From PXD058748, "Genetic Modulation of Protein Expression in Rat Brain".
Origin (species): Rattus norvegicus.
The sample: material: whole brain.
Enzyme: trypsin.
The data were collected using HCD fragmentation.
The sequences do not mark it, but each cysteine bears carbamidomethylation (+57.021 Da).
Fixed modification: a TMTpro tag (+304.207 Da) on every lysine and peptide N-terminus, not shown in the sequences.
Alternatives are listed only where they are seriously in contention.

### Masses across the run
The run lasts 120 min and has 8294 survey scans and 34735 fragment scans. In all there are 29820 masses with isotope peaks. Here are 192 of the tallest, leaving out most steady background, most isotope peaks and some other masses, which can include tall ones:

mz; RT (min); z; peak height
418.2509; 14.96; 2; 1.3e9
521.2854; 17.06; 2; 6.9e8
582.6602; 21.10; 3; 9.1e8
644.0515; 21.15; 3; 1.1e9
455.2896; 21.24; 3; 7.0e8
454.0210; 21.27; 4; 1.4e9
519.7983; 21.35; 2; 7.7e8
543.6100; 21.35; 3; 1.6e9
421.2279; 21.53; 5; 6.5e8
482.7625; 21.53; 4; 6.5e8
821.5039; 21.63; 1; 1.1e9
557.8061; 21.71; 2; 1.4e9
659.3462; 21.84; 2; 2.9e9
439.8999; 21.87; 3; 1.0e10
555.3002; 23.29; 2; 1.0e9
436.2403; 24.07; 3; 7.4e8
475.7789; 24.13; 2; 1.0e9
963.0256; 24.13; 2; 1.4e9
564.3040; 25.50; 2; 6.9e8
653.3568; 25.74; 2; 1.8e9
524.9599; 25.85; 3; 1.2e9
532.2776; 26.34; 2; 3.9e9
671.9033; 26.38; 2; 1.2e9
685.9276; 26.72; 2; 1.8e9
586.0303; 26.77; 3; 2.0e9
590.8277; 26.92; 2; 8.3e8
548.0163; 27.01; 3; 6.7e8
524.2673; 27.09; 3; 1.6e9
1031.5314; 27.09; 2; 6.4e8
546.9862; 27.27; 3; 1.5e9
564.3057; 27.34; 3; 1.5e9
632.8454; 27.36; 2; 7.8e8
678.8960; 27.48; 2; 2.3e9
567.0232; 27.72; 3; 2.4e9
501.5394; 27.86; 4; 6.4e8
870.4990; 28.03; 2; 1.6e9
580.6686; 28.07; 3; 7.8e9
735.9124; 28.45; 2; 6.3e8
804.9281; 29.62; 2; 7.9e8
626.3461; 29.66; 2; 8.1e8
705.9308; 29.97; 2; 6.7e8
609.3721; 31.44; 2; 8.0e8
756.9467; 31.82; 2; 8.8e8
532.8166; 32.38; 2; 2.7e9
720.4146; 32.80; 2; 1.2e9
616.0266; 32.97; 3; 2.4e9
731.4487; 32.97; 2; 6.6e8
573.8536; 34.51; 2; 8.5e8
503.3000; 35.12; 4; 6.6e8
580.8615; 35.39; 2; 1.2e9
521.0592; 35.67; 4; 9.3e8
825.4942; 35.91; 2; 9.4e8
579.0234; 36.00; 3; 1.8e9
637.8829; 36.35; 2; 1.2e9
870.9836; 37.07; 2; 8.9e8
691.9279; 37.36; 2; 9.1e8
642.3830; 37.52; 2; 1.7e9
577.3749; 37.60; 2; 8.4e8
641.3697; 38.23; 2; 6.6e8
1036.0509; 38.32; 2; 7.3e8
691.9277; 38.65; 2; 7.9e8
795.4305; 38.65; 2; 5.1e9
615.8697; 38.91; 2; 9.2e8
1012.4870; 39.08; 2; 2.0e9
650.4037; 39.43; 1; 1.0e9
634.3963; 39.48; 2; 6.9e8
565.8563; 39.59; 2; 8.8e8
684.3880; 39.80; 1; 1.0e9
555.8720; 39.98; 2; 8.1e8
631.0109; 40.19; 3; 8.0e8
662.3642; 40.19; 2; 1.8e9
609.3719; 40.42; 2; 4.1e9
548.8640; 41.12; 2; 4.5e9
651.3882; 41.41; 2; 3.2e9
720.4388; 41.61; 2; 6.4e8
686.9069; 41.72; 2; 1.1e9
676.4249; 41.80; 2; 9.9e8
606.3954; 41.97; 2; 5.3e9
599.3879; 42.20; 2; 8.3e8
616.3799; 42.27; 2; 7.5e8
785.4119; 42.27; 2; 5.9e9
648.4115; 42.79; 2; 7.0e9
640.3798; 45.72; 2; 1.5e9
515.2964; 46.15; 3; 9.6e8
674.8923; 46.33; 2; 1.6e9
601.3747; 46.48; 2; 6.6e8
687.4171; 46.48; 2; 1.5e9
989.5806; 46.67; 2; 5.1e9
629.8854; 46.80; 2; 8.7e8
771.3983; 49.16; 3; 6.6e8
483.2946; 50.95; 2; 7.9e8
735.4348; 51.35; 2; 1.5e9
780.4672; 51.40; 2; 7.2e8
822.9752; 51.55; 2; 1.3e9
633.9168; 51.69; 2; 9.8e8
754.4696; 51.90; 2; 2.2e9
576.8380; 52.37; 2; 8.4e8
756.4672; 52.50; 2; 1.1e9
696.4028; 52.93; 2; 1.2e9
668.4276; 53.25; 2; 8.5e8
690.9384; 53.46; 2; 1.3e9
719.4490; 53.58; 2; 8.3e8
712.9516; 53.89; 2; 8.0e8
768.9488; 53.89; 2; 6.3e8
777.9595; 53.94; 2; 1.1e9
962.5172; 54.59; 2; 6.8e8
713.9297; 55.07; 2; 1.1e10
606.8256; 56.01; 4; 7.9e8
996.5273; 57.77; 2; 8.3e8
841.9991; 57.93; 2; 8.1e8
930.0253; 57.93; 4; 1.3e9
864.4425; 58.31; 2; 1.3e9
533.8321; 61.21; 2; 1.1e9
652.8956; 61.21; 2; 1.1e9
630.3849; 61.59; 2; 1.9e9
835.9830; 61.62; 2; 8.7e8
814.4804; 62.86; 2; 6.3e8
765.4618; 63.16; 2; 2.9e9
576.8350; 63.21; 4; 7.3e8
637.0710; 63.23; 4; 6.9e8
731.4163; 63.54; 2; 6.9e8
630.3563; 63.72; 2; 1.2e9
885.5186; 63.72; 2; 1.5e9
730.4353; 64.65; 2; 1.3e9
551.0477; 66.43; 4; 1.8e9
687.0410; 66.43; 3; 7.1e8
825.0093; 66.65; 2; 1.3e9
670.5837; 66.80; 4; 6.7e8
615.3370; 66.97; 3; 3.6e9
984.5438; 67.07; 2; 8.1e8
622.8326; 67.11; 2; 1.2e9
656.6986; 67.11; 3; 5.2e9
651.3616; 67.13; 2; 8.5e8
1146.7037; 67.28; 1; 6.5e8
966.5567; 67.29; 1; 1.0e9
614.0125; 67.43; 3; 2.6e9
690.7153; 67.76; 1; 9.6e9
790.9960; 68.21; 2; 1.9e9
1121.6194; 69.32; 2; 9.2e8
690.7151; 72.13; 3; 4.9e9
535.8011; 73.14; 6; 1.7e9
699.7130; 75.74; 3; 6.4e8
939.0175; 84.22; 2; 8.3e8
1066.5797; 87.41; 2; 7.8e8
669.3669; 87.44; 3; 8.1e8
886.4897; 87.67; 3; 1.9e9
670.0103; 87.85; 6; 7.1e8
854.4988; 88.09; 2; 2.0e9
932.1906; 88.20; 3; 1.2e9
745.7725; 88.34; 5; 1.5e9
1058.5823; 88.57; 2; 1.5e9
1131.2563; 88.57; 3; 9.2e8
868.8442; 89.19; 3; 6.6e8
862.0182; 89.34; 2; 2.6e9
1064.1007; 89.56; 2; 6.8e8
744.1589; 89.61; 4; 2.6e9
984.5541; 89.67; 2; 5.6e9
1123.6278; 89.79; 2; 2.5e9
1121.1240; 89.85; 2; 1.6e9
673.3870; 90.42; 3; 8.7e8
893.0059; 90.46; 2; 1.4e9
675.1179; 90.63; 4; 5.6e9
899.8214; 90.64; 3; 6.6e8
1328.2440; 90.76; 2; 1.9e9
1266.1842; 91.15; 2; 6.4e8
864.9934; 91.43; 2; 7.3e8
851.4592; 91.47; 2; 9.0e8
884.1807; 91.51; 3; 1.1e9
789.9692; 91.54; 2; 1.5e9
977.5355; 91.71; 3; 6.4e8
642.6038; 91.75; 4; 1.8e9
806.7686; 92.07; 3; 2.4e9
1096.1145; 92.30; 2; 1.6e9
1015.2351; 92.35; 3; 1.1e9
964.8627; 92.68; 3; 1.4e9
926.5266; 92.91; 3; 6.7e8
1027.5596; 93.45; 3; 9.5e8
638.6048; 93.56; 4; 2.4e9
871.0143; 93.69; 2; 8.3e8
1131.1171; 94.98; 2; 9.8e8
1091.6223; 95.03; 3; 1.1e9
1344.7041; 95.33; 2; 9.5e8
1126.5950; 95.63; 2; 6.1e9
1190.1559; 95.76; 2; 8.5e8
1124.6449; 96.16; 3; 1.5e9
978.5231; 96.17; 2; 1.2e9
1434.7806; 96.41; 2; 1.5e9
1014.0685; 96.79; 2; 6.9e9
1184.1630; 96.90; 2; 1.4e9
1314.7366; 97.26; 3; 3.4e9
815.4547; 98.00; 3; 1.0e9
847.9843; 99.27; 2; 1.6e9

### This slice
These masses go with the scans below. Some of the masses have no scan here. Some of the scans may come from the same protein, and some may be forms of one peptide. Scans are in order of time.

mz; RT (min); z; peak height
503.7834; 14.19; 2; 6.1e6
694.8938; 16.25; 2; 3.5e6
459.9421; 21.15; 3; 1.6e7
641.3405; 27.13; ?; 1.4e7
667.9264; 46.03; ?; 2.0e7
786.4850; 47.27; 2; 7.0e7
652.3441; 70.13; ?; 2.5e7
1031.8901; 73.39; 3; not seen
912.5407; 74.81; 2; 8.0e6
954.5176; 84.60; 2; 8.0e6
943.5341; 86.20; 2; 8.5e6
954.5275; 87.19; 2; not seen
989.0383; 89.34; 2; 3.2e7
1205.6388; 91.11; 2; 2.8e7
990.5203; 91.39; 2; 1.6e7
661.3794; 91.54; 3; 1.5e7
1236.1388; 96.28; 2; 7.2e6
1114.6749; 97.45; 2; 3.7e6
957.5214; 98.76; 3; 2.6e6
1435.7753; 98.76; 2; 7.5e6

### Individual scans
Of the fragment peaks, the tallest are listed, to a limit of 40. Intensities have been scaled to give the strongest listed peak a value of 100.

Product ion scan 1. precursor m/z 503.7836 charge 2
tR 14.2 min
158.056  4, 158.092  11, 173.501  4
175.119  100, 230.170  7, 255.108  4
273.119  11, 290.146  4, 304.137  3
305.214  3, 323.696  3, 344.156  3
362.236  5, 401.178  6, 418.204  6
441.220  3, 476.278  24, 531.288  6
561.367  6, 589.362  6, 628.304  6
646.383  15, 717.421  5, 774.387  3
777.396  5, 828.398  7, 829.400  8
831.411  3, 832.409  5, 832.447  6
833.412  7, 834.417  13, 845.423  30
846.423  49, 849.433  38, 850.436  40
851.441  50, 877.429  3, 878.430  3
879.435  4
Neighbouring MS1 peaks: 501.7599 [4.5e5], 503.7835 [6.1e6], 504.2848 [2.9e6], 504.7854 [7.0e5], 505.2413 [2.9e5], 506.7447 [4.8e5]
Peak assignments:
m/z 175.119: y(1)
m/z 290.146: y(2)
m/z 418.204: y(4)
m/z 531.288: y(5)
m/z 362.236: b(1)
m/z 476.278: b(2)
m/z 589.362: b(3)
m/z 646.383: b(4)
m/z 717.421: b(5)
m/z 832.447: b(6)
m/z 158.092: y(1)-NH3
m/z 273.119: y(2)-NH3
m/z 344.156: y(3)-NH3
m/z 401.178: y(4)-NH3
m/z 628.304: y(6)-NH3
m/z 561.367: a(3)
m/z 305.214: whole tag
Best candidate: GNLGADR, probability 0.99
From: Formin-like 1 (Fmnl1, A0A8I5ZYX6)

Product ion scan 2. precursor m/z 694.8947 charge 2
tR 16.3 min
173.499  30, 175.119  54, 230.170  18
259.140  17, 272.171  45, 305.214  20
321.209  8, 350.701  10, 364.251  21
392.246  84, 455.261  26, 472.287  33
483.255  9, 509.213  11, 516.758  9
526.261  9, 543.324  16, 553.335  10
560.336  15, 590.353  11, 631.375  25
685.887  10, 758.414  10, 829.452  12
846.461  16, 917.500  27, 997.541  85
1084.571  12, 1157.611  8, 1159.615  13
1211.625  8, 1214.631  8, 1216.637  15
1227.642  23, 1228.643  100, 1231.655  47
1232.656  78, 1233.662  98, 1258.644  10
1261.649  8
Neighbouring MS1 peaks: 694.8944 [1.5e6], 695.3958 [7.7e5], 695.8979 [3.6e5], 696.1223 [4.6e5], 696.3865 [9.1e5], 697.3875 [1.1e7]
Peak assignments:
m/z 175.119: y(1)
m/z 472.287: y(4)
m/z 543.324: y(5)
m/z 758.414: y(7)
m/z 829.452: y(8)
m/z 997.541: y(10)
m/z 392.246: b(1)
m/z 560.336: b(3)
m/z 631.375: b(4)
m/z 846.461: b(6)
m/z 917.500: b(7)
m/z 259.140: y(2)-NH3
m/z 455.261: y(4)-NH3
m/z 364.251: a(1)
m/z 685.887: parent-H2O 2+
m/z 526.261: PAASQA internal
m/z 305.214: whole tag
Best candidate: SPAASQAPVTR, probability 0.99
From: 3',5'-cyclic-AMP phosphodiesterase 4B (Pde4b, P14646)

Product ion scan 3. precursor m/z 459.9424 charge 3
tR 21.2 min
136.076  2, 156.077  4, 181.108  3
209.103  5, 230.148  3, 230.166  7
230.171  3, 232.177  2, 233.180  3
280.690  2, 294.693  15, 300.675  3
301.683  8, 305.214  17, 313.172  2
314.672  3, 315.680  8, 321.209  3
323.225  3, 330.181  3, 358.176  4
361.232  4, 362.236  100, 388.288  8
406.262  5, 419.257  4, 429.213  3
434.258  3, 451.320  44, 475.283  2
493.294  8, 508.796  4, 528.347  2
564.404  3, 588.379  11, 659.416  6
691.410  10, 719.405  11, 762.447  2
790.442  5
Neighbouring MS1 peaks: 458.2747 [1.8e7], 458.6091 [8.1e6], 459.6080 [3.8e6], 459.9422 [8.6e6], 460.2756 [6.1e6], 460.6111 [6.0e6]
Peak assignments:
m/z 451.320: y(1)
m/z 588.379: y(2)
m/z 294.693: y(2) 2+
m/z 659.416: y(3)
m/z 508.796: y(6) 2+
m/z 362.236: b(1)
m/z 719.405: b(4)
m/z 790.442: b(5)
m/z 528.347: a(3)
m/z 691.410: a(4)
m/z 762.447: a(5)
m/z 181.108: AH-CO internal
m/z 209.103: AH internal
m/z 358.176: PPY internal
m/z 429.213: PPYA internal
m/z 136.076: Imm-Y
m/z 305.214: whole tag
Best candidate: GPPYAHK, probability 0.95
From: Dolichyl-diphosphooligosaccharide--protein glycosyltransferase subunit MAGT1 (Magt1, O35777)

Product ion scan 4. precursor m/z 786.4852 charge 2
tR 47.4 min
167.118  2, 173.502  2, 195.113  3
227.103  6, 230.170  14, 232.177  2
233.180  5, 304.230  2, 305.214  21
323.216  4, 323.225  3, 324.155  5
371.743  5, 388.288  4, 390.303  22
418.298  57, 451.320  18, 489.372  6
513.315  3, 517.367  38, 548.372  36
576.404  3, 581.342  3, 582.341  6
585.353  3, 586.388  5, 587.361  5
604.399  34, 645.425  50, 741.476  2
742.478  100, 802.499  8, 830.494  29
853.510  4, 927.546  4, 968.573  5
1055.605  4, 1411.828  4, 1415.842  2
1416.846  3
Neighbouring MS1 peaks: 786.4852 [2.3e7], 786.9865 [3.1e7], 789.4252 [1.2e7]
Peak assignments:
m/z 451.320: y(1)
m/z 548.372: y(2)
m/z 645.425: y(3)
m/z 742.478: y(4)
m/z 371.743: y(4) 2+
m/z 968.573: y(6)
m/z 1055.605: y(7)
m/z 418.298: b(1)
m/z 517.367: b(2)
m/z 604.399: b(3)
m/z 830.494: b(5)
m/z 927.546: b(6)
m/z 853.510: y(5)-H2O
m/z 586.388: b(3)-H2O
m/z 390.303: a(1)
m/z 489.372: a(2)
m/z 576.404: a(3)
m/z 802.499: a(5)
m/z 167.118: PP-CO internal
m/z 195.113: PP internal
m/z 227.103: PE internal
m/z 324.155: PEP internal
m/z 305.214: whole tag
Best candidate: LVSPEPPPK, probability 0.99
From: Isoform L of Band 4.1-like protein 1 (Epb41l1, Q9WTP0-2) (or a close relative)

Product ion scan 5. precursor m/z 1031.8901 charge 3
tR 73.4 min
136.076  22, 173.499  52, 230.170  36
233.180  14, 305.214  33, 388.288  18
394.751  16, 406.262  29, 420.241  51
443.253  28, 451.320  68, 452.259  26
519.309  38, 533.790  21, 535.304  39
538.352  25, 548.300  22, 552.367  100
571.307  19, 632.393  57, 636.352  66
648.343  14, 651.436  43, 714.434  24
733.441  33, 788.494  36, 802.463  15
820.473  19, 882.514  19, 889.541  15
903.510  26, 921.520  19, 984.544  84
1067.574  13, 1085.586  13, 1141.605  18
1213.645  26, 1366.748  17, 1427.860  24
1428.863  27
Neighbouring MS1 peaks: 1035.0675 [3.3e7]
Peak assignments:
m/z 451.320: y(1)
m/z 552.367: y(2)
m/z 651.436: y(3)
m/z 788.494: y(4)
m/z 394.751: y(4) 2+
m/z 889.541: y(5)
m/z 1366.748: y(10)
m/z 420.241: b(1)
m/z 519.309: b(2)
m/z 632.393: b(3)
m/z 733.441: b(4)
m/z 820.473: b(5)
m/z 921.520: b(6)
m/z 1141.605: b(8)
m/z 802.463: b(5)-H2O
m/z 903.510: b(6)-H2O
m/z 136.076: Imm-Y
m/z 305.214: whole tag
Best candidate: DVLTSTYGATAETLSTSTTTHVTK, probability 0.99
From: Isoform L of Band 4.1-like protein 1 (Epb41l1, Q9WTP0-2) (or a close relative)

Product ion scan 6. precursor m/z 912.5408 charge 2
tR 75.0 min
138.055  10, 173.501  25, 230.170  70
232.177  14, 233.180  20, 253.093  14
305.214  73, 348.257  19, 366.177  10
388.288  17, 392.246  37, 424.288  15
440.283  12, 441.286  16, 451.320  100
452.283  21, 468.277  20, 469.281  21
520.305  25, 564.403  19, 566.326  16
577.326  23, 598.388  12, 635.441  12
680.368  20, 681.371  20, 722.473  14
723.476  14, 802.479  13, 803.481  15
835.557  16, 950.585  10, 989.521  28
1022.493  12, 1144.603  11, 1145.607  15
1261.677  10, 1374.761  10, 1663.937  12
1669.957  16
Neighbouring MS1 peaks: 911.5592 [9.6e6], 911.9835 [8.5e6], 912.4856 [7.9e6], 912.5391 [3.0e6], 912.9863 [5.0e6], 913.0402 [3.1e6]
Peak assignments:
m/z 451.320: y(1)
m/z 564.403: y(2)
m/z 635.441: y(3)
m/z 722.473: y(4)
m/z 835.557: y(5)
m/z 950.585: y(6)
m/z 392.246: b(1)
m/z 520.305: b(2)
m/z 577.326: b(3)
m/z 989.521: b(7)
m/z 305.214: whole tag
Best candidate: SQGPSLDISALK, probability 0.99
From: Formin-like 1 (Fmnl1, A0A8I5ZYX6)

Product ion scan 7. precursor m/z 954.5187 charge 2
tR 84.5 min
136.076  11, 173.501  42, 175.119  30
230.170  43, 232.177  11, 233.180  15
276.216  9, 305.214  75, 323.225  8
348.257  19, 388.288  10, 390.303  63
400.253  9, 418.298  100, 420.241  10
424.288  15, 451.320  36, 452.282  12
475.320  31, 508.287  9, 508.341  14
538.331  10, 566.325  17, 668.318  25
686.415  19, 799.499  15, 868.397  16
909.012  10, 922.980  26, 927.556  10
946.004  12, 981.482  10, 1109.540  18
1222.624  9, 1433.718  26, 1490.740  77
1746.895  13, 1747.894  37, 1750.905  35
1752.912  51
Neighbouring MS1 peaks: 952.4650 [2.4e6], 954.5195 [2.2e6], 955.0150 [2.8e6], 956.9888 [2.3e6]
Peak assignments:
m/z 175.119: y(1)
m/z 508.287: y(4)
m/z 668.318: y(5)
m/z 868.397: y(7)
m/z 981.482: y(8)
m/z 1109.540: y(9)
m/z 1222.624: y(10)
m/z 1433.718: y(12)
m/z 1490.740: y(13)
m/z 418.298: b(1)
m/z 475.320: b(2)
m/z 686.415: b(4)
m/z 799.499: b(5)
m/z 927.556: b(6)
m/z 390.303: a(1)
m/z 946.004: parent-NH3 2+
m/z 566.325: PNIQL internal
m/z 136.076: Imm-Y
m/z 305.214: whole tag
Best candidate: IGPNIQLAECYGLR, probability 0.99
From: Protein-tyrosine kinase 2-beta (Ptk2b, P70600)

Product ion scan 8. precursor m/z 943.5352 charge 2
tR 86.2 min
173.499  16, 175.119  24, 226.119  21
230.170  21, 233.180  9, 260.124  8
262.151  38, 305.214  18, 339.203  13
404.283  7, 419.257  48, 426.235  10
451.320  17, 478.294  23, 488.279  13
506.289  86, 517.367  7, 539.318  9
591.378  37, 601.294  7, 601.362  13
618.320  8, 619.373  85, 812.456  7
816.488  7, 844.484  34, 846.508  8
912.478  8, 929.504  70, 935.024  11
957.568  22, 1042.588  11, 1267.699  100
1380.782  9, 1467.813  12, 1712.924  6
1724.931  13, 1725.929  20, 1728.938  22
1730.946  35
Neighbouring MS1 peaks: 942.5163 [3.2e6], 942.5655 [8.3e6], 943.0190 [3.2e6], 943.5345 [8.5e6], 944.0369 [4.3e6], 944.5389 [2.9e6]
Peak assignments:
m/z 175.119: y(1)
m/z 262.151: y(2)
m/z 618.320: y(5)
m/z 929.504: y(8)
m/z 1042.588: y(9)
m/z 1267.699: y(11)
m/z 1380.782: y(12)
m/z 1467.813: y(13)
m/z 419.257: b(1)
m/z 506.289: b(2)
m/z 619.373: b(3)
m/z 844.484: b(5)
m/z 957.568: b(6)
m/z 601.294: y(5)-NH3
m/z 912.478: y(8)-NH3
m/z 488.279: b(2)-H2O
m/z 601.362: b(3)-H2O
m/z 478.294: a(2)
m/z 591.378: a(3)
m/z 816.488: a(5)
m/z 935.024: parent-NH3 2+
m/z 226.119: PQ internal
m/z 339.203: LPQ internal
m/z 426.235: SLPQ internal
m/z 539.318: PTLNL internal
m/z 305.214: whole tag
Best candidate: NSLPQIPTLNLESR, probability 0.99
From: Protein-tyrosine kinase 2-beta (Ptk2b, P70600)

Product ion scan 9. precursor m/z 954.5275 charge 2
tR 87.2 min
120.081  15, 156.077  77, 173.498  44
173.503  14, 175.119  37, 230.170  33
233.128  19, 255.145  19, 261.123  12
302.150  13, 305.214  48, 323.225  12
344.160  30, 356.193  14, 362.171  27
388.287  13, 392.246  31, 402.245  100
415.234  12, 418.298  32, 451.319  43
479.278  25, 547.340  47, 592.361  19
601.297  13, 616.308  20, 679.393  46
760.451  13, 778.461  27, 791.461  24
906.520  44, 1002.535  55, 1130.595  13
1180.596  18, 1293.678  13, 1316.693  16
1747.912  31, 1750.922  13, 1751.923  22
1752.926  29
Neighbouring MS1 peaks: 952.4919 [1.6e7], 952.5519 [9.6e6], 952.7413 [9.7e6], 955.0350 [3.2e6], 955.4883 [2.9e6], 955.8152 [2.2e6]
Peak assignments:
m/z 175.119: y(1)
m/z 402.245: y(3)
m/z 1002.535: y(9)
m/z 1130.595: y(10)
m/z 1316.693: y(12)
m/z 392.246: b(1)
m/z 479.278: b(2)
m/z 592.361: b(3)
m/z 679.393: b(4)
m/z 778.461: b(5)
m/z 906.520: b(6)
m/z 760.451: b(5)-H2O
m/z 302.150: PGF internal
m/z 415.234: PGFL internal
m/z 601.297: PGFLAD internal
m/z 120.081: Imm-F
m/z 305.214: whole tag
Best candidate: SSLSVQPGFLADLNR, probability 0.99
From: Ras association (RalGDS/AF-6) and pleckstrin homology domains 1 (Raph1, A0A8I6A272)

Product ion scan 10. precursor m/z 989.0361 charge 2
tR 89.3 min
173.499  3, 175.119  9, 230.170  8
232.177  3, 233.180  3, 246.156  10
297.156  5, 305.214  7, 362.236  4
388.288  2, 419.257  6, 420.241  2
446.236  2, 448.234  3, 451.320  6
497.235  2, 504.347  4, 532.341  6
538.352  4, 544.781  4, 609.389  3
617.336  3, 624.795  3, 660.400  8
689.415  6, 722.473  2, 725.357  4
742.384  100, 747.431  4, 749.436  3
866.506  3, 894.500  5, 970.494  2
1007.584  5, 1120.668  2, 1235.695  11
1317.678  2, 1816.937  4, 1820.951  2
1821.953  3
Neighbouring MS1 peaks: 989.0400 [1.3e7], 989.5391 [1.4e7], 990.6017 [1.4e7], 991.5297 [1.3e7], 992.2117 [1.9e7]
Peak assignments:
m/z 175.119: y(1)
m/z 246.156: y(2)
m/z 446.236: y(4)
m/z 742.384: y(7)
m/z 970.494: y(9)
m/z 1317.678: y(12)
m/z 362.236: b(1)
m/z 419.257: b(2)
m/z 532.341: b(3)
m/z 660.400: b(4)
m/z 747.431: b(5)
m/z 894.500: b(6)
m/z 1007.584: b(7)
m/z 1120.668: b(8)
m/z 1235.695: b(9)
m/z 725.357: y(7)-NH3
m/z 504.347: a(3)
m/z 866.506: a(6)
m/z 297.156: PAQ internal
m/z 497.235: PAQAE internal
m/z 305.214: whole tag
Best candidate: GGLQSFLLDPAQAEAR, probability 0.99
From: Isoform L of Band 4.1-like protein 1 (Epb41l1, Q9WTP0-2) (or a close relative)

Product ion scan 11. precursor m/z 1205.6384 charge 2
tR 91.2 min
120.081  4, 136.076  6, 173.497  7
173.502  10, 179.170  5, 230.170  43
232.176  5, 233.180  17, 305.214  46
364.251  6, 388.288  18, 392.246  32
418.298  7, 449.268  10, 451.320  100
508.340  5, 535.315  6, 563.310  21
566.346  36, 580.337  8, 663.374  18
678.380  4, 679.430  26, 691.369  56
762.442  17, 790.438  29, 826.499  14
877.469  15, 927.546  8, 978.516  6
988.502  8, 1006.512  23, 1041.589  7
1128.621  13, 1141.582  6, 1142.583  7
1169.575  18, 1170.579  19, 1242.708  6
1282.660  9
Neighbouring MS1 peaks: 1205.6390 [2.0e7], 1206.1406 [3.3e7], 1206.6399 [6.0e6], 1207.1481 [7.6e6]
Peak assignments:
m/z 451.320: y(1)
m/z 566.346: y(2)
m/z 679.430: y(3)
m/z 826.499: y(4)
m/z 927.546: y(5)
m/z 1041.589: y(6)
m/z 1128.621: y(7)
m/z 392.246: b(1)
m/z 449.268: b(2)
m/z 563.310: b(3)
m/z 691.369: b(4)
m/z 790.438: b(5)
m/z 877.469: b(6)
m/z 1006.512: b(7)
m/z 1169.575: b(8)
m/z 1282.660: b(9)
m/z 988.502: b(7)-H2O
m/z 364.251: a(1)
m/z 535.315: a(3)
m/z 663.374: a(4)
m/z 762.442: a(5)
m/z 978.516: a(7)
m/z 1141.582: a(8)
m/z 120.081: Imm-F
m/z 136.076: Imm-Y
m/z 305.214: whole tag
m/z 1142.583: a(8) isotope
m/z 1170.579: b(8) isotope
Best candidate: SGNQVSEYISNTFLDK, probability 0.99
From: 3',5'-cyclic-AMP phosphodiesterase 4B (Pde4b, P14646) (or a close relative)

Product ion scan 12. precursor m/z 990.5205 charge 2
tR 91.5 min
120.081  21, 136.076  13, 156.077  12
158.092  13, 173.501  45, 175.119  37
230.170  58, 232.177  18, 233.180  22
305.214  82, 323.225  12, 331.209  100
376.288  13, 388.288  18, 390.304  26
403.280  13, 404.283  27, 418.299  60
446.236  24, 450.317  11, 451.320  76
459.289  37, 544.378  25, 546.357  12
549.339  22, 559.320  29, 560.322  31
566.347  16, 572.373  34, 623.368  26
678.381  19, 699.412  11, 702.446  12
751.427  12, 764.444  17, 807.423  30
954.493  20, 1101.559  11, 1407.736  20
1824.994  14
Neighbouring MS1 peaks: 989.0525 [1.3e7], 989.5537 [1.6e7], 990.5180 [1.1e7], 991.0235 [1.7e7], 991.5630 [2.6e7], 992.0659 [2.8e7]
Peak assignments:
m/z 451.320: y(1)
m/z 566.347: y(2)
m/z 623.368: y(3)
m/z 751.427: y(4)
m/z 418.299: b(1)
m/z 549.339: b(2)
m/z 678.381: b(3)
m/z 807.423: b(4)
m/z 954.493: b(5)
m/z 1101.559: b(6)
m/z 390.304: a(1)
m/z 120.081: Imm-F
m/z 305.214: whole tag
Best candidate: IMEEFFQQGDK, probability 0.99
From: 3',5'-cyclic-AMP phosphodiesterase 4B (Pde4b, P14646)

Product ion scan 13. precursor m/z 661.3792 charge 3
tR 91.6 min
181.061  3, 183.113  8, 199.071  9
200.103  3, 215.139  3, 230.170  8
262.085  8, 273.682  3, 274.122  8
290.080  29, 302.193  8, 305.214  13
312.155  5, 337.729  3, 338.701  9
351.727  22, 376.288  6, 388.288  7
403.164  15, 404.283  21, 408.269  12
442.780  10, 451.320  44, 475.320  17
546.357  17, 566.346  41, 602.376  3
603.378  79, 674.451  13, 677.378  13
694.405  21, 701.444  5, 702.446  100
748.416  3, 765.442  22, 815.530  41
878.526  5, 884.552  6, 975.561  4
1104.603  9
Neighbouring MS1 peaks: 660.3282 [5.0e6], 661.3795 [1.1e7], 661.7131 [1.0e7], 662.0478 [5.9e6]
Peak assignments:
m/z 451.320: y(1)
m/z 566.346: y(2)
m/z 694.405: y(3)
m/z 765.442: y(4)
m/z 878.526: y(5)
m/z 404.283: b(1)
m/z 475.320: b(2)
m/z 546.357: b(3)
m/z 603.378: b(4)
m/z 702.446: b(5)
m/z 815.530: b(6)
m/z 975.561: b(7)
m/z 1104.603: b(8)
m/z 677.378: y(3)-NH3
m/z 338.701: y(3)-H2O 2+
m/z 748.416: y(4)-NH3
m/z 376.288: a(1)
m/z 674.451: a(5)
m/z 200.103: AQ internal
m/z 262.085: CE-CO internal
m/z 274.122: LC internal
m/z 290.080: CE internal
m/z 403.164: LCE internal
m/z 305.214: whole tag
Best candidate: VAAGVLCELAQDK, probability 0.99
From: Junction plakoglobin (Jup, Q6P0K8) (or a close relative)

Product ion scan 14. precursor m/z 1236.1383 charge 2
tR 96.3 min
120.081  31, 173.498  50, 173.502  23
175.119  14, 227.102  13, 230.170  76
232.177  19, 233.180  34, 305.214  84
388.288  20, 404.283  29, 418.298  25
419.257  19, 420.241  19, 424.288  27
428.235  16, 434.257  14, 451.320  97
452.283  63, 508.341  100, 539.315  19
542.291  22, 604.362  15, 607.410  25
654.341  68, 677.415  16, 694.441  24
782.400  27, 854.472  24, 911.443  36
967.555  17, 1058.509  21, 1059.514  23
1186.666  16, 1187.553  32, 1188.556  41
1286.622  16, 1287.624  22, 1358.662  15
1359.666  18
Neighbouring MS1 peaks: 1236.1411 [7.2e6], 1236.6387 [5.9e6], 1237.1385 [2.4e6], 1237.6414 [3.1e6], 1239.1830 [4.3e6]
Peak assignments:
m/z 451.320: y(1)
m/z 508.341: y(2)
m/z 607.410: y(3)
m/z 694.441: y(4)
m/z 854.472: y(5)
m/z 967.555: y(6)
m/z 452.283: b(1)
m/z 539.315: b(2)
m/z 654.341: b(3)
m/z 782.400: b(4)
m/z 911.443: b(5)
m/z 1058.509: b(6)
m/z 1187.553: b(7)
m/z 1286.622: b(8)
m/z 677.415: y(4)-NH3
m/z 424.288: a(1)
m/z 120.081: Imm-F
m/z 305.214: whole tag
m/z 1059.514: b(6) isotope
m/z 1188.556: b(7) isotope
m/z 1287.624: b(8) isotope
Best candidate: FSDQEFEVAFLCSVGK, probability 0.99
From: GDP-Man:Man(3)GlcNAc(2)-PP-Dol alpha-1,2-mannosyltransferase (Alg11, A6IW88)

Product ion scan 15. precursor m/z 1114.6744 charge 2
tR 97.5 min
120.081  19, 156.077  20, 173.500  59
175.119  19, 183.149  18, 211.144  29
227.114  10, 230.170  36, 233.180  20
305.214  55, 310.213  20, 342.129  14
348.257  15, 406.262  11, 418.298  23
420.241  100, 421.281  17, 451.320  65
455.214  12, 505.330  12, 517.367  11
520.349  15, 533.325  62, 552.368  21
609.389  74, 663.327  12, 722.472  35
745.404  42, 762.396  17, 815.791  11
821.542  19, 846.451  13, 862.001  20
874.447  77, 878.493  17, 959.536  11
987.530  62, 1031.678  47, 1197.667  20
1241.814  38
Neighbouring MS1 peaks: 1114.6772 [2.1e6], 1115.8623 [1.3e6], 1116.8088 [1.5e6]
Peak assignments:
m/z 451.320: y(1)
m/z 552.368: y(2)
m/z 609.389: y(3)
m/z 722.472: y(4)
m/z 821.542: y(5)
m/z 1031.678: y(7)
m/z 1241.814: y(9)
m/z 420.241: b(1)
m/z 533.325: b(2)
m/z 745.404: b(4)
m/z 874.447: b(5)
m/z 987.530: b(6)
m/z 1197.667: b(8)
m/z 505.330: a(2)
m/z 846.451: a(5)
m/z 959.536: a(6)
m/z 183.149: LP-CO internal
m/z 211.144: LP internal
m/z 310.213: PLV internal
m/z 342.129: PDE internal
m/z 421.281: IPLP internal
m/z 455.214: LPDE internal
m/z 520.349: PLPLV internal
m/z 305.214: whole tag
Best candidate: DLPDEIPLPLVIGTK, probability 0.99
From: Lin-9 DREAM MuvB core complex component (Lin9, M0R885)

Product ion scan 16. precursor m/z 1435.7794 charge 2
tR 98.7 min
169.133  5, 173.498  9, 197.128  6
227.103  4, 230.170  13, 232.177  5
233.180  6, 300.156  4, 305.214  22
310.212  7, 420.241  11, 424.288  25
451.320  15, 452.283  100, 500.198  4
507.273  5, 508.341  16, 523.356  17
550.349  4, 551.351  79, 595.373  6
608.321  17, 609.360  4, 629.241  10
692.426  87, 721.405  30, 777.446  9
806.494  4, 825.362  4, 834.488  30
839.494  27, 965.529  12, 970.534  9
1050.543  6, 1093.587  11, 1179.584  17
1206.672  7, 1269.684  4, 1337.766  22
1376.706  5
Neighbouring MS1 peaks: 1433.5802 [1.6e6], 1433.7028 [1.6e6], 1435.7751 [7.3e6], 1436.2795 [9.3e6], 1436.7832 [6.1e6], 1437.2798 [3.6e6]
Peak assignments:
m/z 451.320: y(1)
m/z 508.341: y(2)
m/z 595.373: y(3)
m/z 692.426: y(4)
m/z 839.494: y(5)
m/z 970.534: y(6)
m/z 1269.684: y(9)
m/z 452.283: b(1)
m/z 551.351: b(2)
m/z 777.446: b(4)
m/z 1050.543: b(7)
m/z 1179.584: b(8)
m/z 424.288: a(1)
m/z 523.356: a(2)
m/z 169.133: VP-CO internal
m/z 197.128: VP internal
m/z 227.103: PE internal
m/z 300.156: LGE internal
m/z 310.212: PVL internal
m/z 500.198: PEGSE internal
m/z 609.360: PVLLGE internal
m/z 629.241: PEGSEE internal
m/z 305.214: whole tag
Best candidate: FVPEGSEEPVLLGELMFPSGK, probability 0.99
From: Isoform L of Band 4.1-like protein 1 (Epb41l1, Q9WTP0-2) (or a close relative)

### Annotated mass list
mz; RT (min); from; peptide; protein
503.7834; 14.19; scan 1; GNLGADR; Fmnl1
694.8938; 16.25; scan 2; SPAASQAPVTR; Pde4b
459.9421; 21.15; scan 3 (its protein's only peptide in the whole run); GPPYAHK; Magt1 (rests on one peptide)
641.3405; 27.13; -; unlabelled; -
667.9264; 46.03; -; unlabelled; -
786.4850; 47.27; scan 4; LVSPEPPPK; Epb41l1 (or a close relative)
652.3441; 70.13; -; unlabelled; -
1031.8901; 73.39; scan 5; DVLTSTYGATAETLSTSTTTHVTK; Epb41l1 (or a close relative)
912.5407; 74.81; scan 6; SQGPSLDISALK; Fmnl1
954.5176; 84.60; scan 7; IGPNIQLAECYGLR; Ptk2b
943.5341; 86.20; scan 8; NSLPQIPTLNLESR; Ptk2b
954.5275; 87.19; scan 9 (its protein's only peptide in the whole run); SSLSVQPGFLADLNR; Raph1 (rests on one peptide)
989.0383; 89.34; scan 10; GGLQSFLLDPAQAEAR; Epb41l1 (or a close relative)
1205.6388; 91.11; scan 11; SGNQVSEYISNTFLDK; Pde4b (or a close relative)
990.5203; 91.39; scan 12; IMEEFFQQGDK; Pde4b
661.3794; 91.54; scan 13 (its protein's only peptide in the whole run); VAAGVLCELAQDK; Jup (or a close relative) (rests on one peptide)
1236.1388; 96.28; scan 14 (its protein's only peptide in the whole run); FSDQEFEVAFLCSVGK; Alg11 (rests on one peptide)
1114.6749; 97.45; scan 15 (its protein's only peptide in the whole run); DLPDEIPLPLVIGTK; Lin9 (rests on one peptide)
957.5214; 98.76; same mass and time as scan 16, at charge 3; FVPEGSEEPVLLGELMFPSGK; Epb41l1 (or a close relative)
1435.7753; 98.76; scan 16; FVPEGSEEPVLLGELMFPSGK; Epb41l1 (or a close relative)

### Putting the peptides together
- Scans 1 and 6: 2 peptides of Formin-like 1 (Fmnl1, A0A8I5ZYX6). These scans cover residues 687-698 and 727-733 of its 1097 residues.
- Scans 2, 11 and 12: 3 peptides of 3',5'-cyclic-AMP phosphodiesterase 4B (Pde4b, P14646). These scans cover residues 197-207, 267-282 and 582-592 of its 736 residues. 1 of the peptides could also come from a close relative.
- Scans 4, 5, 10 and 16: 4 peptides of Isoform L of Band 4.1-like protein 1 (Epb41l1, Q9WTP0-2). These scans cover residues 376-384, 748-763, 1059-1079 and 1460-1483 of its 1551 residues. Each could also come from a close relative.
- Scans 7 and 8: 2 peptides of Protein-tyrosine kinase 2-beta (Ptk2b, P70600). These scans cover residues 80-93 and 374-387 of its 1009 residues.